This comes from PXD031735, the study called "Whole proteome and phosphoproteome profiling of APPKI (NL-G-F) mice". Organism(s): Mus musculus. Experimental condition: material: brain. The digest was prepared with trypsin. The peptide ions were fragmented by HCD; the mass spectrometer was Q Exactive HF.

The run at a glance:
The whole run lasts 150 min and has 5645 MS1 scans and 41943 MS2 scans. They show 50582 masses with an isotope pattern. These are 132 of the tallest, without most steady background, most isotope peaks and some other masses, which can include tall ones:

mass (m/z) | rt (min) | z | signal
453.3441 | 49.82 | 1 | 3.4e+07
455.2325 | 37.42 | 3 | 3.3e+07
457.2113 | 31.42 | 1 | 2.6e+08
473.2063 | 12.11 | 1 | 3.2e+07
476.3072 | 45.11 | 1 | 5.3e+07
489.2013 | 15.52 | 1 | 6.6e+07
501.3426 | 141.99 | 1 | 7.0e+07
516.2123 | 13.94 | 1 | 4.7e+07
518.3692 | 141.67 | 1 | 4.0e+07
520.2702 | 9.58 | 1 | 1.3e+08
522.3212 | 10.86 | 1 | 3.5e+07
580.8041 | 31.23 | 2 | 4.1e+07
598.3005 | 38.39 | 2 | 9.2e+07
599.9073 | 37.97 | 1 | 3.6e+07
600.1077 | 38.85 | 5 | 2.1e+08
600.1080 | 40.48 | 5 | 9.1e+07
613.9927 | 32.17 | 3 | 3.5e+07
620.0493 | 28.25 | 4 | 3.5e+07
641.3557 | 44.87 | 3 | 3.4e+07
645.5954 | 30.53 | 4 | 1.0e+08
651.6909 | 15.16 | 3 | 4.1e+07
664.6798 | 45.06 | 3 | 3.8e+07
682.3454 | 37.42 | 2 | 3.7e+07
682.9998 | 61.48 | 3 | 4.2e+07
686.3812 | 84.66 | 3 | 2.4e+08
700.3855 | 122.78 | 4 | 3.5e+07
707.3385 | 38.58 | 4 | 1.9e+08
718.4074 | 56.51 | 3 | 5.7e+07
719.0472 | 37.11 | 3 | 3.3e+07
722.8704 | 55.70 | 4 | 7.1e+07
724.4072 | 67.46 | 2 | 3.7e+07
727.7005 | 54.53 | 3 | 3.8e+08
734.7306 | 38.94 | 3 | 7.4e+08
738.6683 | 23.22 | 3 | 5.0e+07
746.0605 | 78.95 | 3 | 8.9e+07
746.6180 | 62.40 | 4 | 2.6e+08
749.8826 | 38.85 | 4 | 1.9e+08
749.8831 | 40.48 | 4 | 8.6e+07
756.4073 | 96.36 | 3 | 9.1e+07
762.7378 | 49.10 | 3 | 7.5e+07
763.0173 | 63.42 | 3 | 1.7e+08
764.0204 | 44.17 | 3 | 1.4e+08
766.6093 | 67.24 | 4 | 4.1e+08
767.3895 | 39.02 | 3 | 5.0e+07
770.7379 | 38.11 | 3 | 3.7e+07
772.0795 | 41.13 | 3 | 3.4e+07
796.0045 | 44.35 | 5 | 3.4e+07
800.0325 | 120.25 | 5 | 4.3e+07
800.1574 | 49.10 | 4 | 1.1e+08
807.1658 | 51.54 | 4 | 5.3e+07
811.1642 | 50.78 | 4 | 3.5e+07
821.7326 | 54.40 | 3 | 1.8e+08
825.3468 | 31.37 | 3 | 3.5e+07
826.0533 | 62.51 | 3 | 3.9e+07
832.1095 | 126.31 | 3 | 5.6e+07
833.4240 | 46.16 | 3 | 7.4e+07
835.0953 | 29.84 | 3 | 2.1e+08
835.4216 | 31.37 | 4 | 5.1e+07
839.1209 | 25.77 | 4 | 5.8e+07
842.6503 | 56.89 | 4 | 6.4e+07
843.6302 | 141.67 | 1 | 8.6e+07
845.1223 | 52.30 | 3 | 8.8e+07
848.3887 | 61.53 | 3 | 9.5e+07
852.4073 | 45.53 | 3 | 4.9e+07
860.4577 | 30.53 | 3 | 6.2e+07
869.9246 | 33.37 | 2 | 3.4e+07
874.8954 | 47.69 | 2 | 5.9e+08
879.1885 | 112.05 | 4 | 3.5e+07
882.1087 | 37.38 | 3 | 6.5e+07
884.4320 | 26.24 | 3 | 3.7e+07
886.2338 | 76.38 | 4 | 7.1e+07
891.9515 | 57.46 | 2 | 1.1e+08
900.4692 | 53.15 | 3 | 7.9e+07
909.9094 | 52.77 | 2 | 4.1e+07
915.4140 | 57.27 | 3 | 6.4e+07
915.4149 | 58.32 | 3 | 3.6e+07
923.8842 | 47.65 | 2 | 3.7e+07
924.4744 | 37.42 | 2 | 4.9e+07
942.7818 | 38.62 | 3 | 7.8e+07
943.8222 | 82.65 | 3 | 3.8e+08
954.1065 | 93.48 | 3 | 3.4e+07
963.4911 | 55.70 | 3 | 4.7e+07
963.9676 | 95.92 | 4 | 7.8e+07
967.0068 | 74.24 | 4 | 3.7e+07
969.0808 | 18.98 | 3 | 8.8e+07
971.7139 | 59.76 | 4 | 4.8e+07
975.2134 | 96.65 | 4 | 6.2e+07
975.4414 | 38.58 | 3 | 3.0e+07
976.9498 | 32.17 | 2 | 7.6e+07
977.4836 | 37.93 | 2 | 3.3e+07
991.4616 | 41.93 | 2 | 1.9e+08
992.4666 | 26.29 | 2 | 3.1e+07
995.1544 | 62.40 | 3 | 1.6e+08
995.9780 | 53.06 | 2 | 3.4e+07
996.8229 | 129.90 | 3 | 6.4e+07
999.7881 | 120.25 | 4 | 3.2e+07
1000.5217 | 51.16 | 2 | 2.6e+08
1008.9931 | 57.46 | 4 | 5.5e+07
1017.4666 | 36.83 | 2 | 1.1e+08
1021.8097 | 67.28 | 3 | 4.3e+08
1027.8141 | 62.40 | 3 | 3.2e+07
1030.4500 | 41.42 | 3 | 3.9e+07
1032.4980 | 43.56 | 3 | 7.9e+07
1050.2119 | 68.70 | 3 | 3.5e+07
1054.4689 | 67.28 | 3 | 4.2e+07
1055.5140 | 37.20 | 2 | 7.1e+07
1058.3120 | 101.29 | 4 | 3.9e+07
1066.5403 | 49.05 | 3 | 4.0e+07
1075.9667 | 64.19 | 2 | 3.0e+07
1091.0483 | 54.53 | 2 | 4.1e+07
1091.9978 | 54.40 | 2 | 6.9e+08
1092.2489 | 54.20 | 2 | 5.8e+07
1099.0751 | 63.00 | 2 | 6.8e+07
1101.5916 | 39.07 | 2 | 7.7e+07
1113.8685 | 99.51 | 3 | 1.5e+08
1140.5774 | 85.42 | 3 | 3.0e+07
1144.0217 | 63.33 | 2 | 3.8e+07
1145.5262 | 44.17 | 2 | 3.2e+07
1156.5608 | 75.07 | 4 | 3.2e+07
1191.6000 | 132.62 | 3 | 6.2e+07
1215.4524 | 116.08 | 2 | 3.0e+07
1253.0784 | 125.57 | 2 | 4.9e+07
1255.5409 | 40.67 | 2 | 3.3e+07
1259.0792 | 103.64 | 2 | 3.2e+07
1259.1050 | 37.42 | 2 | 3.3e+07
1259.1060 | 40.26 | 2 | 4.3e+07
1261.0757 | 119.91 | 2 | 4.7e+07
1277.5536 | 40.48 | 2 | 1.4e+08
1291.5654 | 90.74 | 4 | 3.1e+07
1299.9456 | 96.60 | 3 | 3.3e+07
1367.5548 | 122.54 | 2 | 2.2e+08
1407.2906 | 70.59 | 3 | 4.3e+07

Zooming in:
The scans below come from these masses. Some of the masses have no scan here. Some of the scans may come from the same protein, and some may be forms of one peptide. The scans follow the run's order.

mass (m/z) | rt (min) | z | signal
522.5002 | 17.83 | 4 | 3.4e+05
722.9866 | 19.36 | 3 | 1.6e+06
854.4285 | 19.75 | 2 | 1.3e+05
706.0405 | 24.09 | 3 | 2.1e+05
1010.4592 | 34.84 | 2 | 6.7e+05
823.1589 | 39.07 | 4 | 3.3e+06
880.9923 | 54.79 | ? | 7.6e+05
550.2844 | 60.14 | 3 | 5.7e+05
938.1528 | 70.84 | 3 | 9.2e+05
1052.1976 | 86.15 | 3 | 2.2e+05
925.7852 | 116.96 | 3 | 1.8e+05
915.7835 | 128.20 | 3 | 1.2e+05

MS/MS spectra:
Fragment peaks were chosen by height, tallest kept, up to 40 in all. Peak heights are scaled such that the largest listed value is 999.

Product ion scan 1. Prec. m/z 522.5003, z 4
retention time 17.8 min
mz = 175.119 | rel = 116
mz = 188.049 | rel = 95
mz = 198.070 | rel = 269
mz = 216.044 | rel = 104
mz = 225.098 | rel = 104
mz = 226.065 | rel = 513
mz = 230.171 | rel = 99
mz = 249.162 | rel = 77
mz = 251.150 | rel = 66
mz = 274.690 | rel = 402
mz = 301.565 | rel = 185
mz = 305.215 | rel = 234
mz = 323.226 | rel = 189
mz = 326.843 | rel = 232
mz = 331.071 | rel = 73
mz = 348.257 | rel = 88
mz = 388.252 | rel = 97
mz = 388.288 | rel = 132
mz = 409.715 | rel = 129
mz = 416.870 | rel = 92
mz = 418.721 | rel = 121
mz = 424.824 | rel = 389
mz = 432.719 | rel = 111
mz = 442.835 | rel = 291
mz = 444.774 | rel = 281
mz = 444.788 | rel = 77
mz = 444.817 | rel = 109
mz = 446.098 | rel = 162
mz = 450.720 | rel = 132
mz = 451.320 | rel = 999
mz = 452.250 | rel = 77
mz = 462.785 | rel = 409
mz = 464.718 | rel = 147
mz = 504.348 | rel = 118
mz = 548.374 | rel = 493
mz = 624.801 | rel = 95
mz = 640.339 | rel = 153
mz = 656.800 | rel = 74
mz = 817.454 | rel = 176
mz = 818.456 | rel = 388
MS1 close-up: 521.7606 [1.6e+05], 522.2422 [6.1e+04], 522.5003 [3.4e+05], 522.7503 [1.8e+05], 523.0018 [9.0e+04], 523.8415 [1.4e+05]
Identified fragments:
mz,ion
274.690,y2^2
305.215,cleaved tag
451.320,y1
452.250,b1
464.718,b5^2
548.374,y2
640.339,b3-64
656.800,b9-98^2
Peptide: [+304.2071]-M[+15.9949]HDSHLS[+79.9663]SDEPK[+304.2071] - 45% / [+304.2071]-M[+15.9949]HDSHLSS[+79.9663]DEPK[+304.2071] - 40%
Same sequence; the site is what is uncertain.

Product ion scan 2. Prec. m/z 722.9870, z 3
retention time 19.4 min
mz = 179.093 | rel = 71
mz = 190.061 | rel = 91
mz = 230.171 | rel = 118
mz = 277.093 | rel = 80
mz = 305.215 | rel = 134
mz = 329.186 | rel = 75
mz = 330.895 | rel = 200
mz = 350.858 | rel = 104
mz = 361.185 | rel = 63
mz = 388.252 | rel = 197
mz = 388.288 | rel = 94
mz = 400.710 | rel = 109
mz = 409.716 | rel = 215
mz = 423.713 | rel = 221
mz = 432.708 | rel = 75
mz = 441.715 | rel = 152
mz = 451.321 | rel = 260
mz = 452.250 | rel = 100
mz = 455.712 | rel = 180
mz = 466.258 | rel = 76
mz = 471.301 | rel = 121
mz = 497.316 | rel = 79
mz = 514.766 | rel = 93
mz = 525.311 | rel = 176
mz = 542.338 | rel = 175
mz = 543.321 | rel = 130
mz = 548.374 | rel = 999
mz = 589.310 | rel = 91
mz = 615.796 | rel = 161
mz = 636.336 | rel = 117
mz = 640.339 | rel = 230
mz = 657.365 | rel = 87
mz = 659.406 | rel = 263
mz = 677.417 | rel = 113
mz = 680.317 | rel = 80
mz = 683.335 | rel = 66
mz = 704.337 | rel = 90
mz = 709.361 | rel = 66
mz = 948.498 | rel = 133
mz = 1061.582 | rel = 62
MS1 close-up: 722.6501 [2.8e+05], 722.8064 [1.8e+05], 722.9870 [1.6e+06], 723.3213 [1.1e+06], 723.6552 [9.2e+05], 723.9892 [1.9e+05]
Identified fragments:
mz,ion
305.215,cleaved tag
451.321,y1
452.250,b1
455.712,b5-98^2
525.311,b2-64
548.374,y2
589.310,b2
640.339,b3-64
659.406,y3-18
677.417,y3
704.337,b3
948.498,y6-98
1061.582,y7-98
Peptide: [+304.2071]-M[+15.9949]HDS[+79.9663]HLSS[+79.9663]DEPK[+304.2071] - 60% / [+304.2071]-M[+15.9949]HDS[+79.9663]HLS[+79.9663]SDEPK[+304.2071] - 40%
Same sequence; the site is what is uncertain.

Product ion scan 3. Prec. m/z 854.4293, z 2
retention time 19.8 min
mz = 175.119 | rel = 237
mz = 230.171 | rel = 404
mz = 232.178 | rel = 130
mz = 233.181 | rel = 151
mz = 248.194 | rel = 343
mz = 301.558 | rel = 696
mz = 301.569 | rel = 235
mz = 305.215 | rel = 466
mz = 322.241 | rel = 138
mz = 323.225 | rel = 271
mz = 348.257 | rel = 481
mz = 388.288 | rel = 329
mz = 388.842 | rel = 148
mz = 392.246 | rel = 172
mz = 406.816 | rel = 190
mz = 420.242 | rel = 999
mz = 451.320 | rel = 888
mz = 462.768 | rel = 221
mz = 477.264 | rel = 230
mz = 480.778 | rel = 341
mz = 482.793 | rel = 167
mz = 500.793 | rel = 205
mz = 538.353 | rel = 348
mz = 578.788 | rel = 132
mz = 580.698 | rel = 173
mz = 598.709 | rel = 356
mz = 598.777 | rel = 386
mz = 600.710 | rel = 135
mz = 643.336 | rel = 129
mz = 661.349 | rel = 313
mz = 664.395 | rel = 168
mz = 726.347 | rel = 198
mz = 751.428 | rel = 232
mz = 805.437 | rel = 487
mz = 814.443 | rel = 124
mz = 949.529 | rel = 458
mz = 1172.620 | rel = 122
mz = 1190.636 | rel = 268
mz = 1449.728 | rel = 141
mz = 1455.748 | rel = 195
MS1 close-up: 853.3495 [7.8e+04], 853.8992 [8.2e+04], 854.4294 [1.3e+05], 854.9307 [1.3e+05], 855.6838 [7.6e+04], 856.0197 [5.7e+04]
Identified fragments:
mz,ion
305.215,cleaved tag
392.246,a1
420.242,b1
451.320,y1
477.264,b2
538.353,y2
643.336,b4-18
661.349,b4
664.395,y4-98
751.428,y5-98
805.437,precursor-98^2
949.529,y7-98
1190.636,y10-98
Peptide: [+304.2071]-DGPSPTSGS[+79.9663]SK[+304.2071] - 80% / [+304.2071]-DGPSPTS[+79.9663]GSSK[+304.2071] - 15%
Same sequence; the site is what is uncertain.

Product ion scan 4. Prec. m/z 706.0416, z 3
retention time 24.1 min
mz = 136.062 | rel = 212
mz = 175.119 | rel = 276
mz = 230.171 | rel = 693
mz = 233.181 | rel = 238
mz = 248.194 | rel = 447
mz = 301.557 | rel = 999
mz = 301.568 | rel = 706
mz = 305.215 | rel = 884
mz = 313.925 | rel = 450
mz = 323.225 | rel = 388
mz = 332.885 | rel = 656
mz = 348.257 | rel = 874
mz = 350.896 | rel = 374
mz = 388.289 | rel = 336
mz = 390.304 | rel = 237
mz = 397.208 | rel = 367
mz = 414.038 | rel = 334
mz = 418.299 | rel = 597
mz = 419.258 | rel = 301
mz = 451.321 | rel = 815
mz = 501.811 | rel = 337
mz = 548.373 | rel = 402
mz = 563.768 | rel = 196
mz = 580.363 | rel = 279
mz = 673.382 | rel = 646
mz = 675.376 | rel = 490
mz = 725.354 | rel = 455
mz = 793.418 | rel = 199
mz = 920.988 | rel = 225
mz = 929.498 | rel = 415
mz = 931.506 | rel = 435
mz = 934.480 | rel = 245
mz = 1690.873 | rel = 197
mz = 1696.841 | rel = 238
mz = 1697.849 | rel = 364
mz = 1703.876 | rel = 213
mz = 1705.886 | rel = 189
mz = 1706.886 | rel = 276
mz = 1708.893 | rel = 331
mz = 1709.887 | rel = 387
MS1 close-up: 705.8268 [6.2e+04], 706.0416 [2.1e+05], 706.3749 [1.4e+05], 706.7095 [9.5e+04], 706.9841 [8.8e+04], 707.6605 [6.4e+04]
Identified fragments:
mz,ion
305.215,cleaved tag
419.258,b1
451.321,y1
580.363,y2
673.382,precursor-98^3
675.376,b3
1697.849,y11
Peptide: [+304.2071]-NQQIARPS[+79.9663]QEEK[+304.2071] - 90%

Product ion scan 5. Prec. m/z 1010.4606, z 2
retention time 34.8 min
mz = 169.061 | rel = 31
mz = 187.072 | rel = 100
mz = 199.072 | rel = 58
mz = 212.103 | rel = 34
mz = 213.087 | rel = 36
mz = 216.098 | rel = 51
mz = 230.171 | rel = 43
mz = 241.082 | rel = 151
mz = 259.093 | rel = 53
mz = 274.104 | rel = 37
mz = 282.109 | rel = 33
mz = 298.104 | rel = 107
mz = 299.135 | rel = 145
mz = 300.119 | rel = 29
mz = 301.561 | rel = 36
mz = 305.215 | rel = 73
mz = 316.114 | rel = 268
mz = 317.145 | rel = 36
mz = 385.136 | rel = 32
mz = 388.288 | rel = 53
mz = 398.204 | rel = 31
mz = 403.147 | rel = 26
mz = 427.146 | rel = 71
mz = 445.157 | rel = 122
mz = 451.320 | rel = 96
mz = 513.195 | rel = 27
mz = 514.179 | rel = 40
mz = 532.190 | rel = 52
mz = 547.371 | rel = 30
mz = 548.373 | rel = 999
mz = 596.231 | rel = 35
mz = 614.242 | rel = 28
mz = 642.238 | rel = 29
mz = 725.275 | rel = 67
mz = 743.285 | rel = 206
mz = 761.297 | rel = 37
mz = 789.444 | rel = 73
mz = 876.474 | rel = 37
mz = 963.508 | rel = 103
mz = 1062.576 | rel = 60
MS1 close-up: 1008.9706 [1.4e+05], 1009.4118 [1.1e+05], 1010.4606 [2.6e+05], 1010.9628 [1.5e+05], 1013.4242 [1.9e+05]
Identified fragments:
mz,ion
169.061,int. EG-18
187.072,int. EG
213.087,int. DP
216.098,int. SQ
241.082,b2-18
259.093,b2
274.104,int. GES
298.104,b3-18
299.135,int. SQT-18
305.215,cleaved tag
316.114,b3
317.145,int. SQT
403.147,int. EGES
427.146,b4-18
445.157,b4
451.320,y1
514.179,b5-18
532.190,b5
548.373,y2
642.238,b6-18
743.285,b7-18
761.297,b7
789.444,y5-98
876.474,y6-98
963.508,y7-98
1062.576,y8-98
Peptide: [+42.0106]-SEGESQTVVSSGS[+79.9663]DPK[+304.2071] - 85% / [+42.0106]-SEGESQTVVSS[+79.9663]GSDPK[+304.2071] - 10%
Same sequence; the site is what is uncertain.

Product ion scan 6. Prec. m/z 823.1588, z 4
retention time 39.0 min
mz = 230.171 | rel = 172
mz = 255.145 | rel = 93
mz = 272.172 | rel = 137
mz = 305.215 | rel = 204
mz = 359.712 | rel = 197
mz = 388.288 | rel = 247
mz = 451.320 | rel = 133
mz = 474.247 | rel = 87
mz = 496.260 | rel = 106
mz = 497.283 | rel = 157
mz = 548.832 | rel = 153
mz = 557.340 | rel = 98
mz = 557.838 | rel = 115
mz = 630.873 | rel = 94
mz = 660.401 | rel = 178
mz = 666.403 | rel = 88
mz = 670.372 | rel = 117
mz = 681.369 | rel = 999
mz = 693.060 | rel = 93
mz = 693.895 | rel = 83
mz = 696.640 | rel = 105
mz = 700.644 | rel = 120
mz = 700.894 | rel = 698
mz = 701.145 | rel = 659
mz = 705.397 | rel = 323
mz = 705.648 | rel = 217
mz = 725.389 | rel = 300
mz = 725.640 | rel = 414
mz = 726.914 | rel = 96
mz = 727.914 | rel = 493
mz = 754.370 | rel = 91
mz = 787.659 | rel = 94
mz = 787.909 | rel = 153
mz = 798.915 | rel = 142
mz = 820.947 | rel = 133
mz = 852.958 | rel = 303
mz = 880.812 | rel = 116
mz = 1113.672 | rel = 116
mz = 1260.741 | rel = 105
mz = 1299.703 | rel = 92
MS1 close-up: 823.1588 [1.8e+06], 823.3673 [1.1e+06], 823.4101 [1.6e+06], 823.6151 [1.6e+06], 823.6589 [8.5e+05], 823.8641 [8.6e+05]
Identified fragments:
mz,ion
255.145,y2-17
272.172,y2
305.215,cleaved tag
359.712,b4-98^2
496.260,b7-98^2
497.283,y4
548.832,y7-17^2
557.340,y7^2
557.838,y7^2+i
630.873,y8^2
681.369,y6
727.914,y10^2
820.947,y12^2
1113.672,y7
1260.741,y8
Peptide: [+304.2071]-RSTS[+79.9663]SGETSSGLDADGHFK[+304.2071]PSPQPR - 45% / [+304.2071]-RS[+79.9663]TSSGETSSGLDADGHFK[+304.2071]PSPQPR - 25% / [+304.2071]-RST[+79.9663]SSGETSSGLDADGHFK[+304.2071]PSPQPR - 15%
Same sequence; the site is what is uncertain.

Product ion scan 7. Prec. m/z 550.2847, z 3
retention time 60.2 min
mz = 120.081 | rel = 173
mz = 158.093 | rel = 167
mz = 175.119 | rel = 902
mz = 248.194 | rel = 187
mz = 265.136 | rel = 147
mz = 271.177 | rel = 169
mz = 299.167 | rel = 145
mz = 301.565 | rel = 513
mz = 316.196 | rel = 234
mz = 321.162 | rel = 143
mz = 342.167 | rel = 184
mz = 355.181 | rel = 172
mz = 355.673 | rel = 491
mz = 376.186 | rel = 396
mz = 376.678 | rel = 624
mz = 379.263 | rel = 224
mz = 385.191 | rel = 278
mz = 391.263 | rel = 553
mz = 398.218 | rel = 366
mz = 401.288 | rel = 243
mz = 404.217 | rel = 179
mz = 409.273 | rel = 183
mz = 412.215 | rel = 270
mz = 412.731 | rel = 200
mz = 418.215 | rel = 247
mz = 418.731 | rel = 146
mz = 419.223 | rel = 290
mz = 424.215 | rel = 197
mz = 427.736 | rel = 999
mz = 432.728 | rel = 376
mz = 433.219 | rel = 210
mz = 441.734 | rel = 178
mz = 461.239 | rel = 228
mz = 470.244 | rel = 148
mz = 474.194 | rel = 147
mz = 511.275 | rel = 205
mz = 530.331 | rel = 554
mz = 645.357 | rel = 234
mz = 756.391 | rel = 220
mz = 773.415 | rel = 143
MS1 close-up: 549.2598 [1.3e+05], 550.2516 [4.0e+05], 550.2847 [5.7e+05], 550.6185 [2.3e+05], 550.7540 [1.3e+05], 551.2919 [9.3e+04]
Identified fragments:
mz,ion
120.081,imm. F
158.093,y1-17
175.119,y1
271.177,y2-17
316.196,b3-98^2
401.288,y3
511.275,b6-98^2
530.331,y4
645.357,y5
756.391,y6-17
773.415,y6
Peptide: [+304.2071]-RTS[+79.9663]FQDELIR - 60% / [+304.2071]-RT[+79.9663]SFQDELIR - 35%
Same sequence; the site is what is uncertain.

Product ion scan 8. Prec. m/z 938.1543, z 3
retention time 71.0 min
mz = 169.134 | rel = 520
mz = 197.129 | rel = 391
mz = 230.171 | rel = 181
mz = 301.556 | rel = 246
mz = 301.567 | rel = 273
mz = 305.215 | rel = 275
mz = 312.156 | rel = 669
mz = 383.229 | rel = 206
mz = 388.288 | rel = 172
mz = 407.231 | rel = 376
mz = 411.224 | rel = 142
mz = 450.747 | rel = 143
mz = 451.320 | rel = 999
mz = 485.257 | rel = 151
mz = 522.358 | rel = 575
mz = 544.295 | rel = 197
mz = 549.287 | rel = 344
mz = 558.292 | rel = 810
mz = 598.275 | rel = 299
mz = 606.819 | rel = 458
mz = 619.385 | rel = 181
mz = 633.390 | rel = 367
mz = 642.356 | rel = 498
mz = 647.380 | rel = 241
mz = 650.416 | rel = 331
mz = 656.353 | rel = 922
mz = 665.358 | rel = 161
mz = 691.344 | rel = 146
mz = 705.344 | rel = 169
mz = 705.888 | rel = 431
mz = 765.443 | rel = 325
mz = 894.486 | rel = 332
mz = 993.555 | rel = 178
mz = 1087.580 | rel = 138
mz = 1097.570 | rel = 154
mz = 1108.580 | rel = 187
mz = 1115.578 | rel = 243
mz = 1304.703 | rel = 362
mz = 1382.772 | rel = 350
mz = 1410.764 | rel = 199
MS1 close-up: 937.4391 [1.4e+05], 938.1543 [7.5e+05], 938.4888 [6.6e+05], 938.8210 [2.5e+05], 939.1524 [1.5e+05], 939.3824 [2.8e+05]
Identified fragments:
mz,ion
169.134,int. PV-28
197.129,int. PV
305.215,cleaved tag
312.156,int. PVD
383.229,y4^2
407.231,b5-98^2
411.224,int. VPVD
450.747,b6-98^2
451.320,y1
522.358,y2
558.292,b8-98^2
598.275,b8-18^2
606.819,b9-98^2
619.385,a3
633.390,y3-17
647.380,b3
650.416,y3
656.353,b10-98^2
705.344,b10^2
705.888,b11-98^2
765.443,y4
894.486,y5
993.555,y6
1108.580,y7
1115.578,b8-98
1304.703,y9
1410.764,b11-98
Peptide: [+304.2071]-GREPS[+79.9663]SSQPVVPVDVEDQAK[+304.2071] - 95%

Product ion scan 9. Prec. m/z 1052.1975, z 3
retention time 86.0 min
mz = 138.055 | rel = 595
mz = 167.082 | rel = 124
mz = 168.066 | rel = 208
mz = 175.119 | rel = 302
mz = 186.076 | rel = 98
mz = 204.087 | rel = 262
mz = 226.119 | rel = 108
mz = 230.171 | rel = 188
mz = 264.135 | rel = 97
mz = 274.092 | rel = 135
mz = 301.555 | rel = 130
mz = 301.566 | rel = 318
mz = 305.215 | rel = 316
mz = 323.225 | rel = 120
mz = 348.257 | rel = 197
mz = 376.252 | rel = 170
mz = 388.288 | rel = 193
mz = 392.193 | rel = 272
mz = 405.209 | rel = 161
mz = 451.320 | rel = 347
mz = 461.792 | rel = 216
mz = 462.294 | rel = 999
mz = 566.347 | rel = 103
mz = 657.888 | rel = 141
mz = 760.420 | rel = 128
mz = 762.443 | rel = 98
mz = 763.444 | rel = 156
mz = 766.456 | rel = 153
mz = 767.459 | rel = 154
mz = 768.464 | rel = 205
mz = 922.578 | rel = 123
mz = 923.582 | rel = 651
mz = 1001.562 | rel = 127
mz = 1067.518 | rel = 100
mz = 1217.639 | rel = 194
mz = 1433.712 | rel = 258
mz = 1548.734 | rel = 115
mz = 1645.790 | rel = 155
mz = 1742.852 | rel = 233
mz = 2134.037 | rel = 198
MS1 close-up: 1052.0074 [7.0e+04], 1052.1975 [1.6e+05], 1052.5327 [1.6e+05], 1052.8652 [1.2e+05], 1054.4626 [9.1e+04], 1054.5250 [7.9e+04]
Identified fragments:
mz,ion
175.119,y1
226.119,int. PQ
305.215,cleaved tag
348.257,a1
376.252,b1
405.209,y3
462.294,b3^2
657.888,b7-98^2
760.420,y6
923.582,b3
1001.562,y8
1067.518,y19-98^2
1217.639,y10
1433.712,y12
1548.734,y13
1645.790,y14
1742.852,y15
2134.037,y19-98
Peptide: [+304.2071]-AK[+304.2071]DPPQS[+79.9663]PPDSESEQLLLETER - 99%

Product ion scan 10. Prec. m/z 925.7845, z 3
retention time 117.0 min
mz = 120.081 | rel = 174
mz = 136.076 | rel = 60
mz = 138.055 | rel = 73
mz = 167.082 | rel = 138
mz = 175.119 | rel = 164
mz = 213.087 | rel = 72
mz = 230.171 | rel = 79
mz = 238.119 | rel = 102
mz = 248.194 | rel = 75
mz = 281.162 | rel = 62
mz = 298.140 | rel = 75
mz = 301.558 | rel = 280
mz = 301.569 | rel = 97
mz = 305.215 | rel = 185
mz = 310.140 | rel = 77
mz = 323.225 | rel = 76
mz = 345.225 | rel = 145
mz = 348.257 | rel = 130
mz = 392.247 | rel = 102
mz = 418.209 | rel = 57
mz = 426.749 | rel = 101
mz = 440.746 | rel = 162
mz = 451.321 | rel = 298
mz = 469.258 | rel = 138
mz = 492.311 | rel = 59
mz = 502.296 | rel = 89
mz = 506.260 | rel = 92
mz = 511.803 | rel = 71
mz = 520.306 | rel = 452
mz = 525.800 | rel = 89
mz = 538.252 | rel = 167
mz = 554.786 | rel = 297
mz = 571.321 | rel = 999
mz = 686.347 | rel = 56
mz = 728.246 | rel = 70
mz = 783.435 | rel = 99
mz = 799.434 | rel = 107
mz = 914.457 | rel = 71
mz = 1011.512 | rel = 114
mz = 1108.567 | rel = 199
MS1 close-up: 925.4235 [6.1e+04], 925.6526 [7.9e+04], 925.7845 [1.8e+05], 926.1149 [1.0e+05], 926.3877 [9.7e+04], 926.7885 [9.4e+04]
Identified fragments:
mz,ion
175.119,y1
213.087,int. PD
298.140,int. PEA
305.215,cleaved tag
310.140,int. PPD
345.225,y3
392.247,b1
492.311,a2
502.296,b2-18
506.260,y9^2
520.306,b2
538.252,int. PPDLD
554.786,y10^2
571.321,y5
686.347,y6
783.435,b5-98
799.434,y7
914.457,y8
1011.512,y9
1108.567,y10
Peptide: [+304.2071]-SQPPS[+79.9663]PGLIAS[+79.9663]PAPPDLDPEAVR - 99%

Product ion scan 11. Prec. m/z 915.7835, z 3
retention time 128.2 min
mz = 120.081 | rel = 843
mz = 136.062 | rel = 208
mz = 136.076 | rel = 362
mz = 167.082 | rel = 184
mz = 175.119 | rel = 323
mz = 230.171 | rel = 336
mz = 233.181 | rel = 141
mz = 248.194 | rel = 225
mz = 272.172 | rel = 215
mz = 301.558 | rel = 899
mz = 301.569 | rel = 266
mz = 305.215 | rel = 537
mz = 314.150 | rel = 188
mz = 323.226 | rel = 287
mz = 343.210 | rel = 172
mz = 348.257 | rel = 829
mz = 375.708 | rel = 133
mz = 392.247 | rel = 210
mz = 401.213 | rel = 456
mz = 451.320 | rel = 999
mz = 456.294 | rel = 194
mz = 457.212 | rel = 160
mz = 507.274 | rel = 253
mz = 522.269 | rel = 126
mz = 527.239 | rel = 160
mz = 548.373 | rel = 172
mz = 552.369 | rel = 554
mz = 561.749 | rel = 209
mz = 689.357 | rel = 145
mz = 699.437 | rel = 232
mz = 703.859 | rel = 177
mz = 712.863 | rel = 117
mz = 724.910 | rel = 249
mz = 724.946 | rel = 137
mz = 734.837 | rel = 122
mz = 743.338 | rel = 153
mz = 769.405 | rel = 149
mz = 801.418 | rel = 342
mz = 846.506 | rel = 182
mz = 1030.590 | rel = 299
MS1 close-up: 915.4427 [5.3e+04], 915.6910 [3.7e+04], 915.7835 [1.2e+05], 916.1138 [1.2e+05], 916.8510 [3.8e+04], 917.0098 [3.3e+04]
Identified fragments:
mz,ion
120.081,imm. F
136.076,imm. Y
305.215,cleaved tag
392.247,b1
451.320,y1
507.274,b2
527.239,b7-98^2
552.369,y2
699.437,y3
846.506,y4
1030.590,y6
Peptide: [+304.2071]-SDS[+79.9663]RS[+79.9663]PGSISYLPSFFTK[+304.2071] at M+1 - 20% / [+304.2071]-SDSRS[+79.9663]PGSIS[+79.9663]YLPSFFTK[+304.2071] at M+1 - 15% / [+304.2071]-SDSRS[+79.9663]PGS[+79.9663]ISYLPSFFTK[+304.2071] at M+1 - 15% / [+304.2071]-SDSRS[+79.9663]PGSISY[+79.9663]LPSFFTK[+304.2071] at M+1 - 15%
Same sequence; the site is what is uncertain.

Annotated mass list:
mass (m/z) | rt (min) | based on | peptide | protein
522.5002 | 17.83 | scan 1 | [+304.2071]-M[+15.9949]HDSHLS[+79.9663]SDEPK[+304.2071] (site uncertain) | Slc1a2
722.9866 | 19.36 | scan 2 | [+304.2071]-M[+15.9949]HDS[+79.9663]HLSS[+79.9663]DEPK[+304.2071] (site uncertain) | Slc1a2
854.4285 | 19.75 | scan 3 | [+304.2071]-DGPSPTSGS[+79.9663]SK[+304.2071] (site uncertain) | Ryr2
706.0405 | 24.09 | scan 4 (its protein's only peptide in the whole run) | [+304.2071]-NQQIARPS[+79.9663]QEEK[+304.2071] | Ncor1 (rests on one peptide)
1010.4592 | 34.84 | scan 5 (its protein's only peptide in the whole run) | [+42.0106]-SEGESQTVVSSGS[+79.9663]DPK[+304.2071] (site uncertain) | Nrbp1 (rests on one peptide)
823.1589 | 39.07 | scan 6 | [+304.2071]-RSTS[+79.9663]SGETSSGLDADGHFK[+304.2071]PSPQPR (site uncertain) | Map9
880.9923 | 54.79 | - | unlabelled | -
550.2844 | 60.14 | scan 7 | [+304.2071]-RTS[+79.9663]FQDELIR (site uncertain) | Map9
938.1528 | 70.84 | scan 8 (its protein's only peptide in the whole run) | [+304.2071]-GREPS[+79.9663]SSQPVVPVDVEDQAK[+304.2071] | Pbxip1 (rests on one peptide)
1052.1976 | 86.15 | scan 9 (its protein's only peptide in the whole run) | [+304.2071]-AK[+304.2071]DPPQS[+79.9663]PPDSESEQLLLETER | Plekho1 (rests on one peptide)
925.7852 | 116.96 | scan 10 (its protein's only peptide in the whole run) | [+304.2071]-SQPPS[+79.9663]PGLIAS[+79.9663]PAPPDLDPEAVR | Crocc (rests on one peptide)
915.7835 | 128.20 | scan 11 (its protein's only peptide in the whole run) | [+304.2071]-SDS[+79.9663]RS[+79.9663]PGSISYLPSFFTK[+304.2071] at M+1 (only a guess) | Ncor1, if the peptide is right (rests on one peptide)

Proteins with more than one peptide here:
- Scans 6 and 7: 2 peptides of Microtubule-associated protein 9 (Map9, Q3TRR0). These scans cover residues 21-30 and 157-181 of its 646 residues.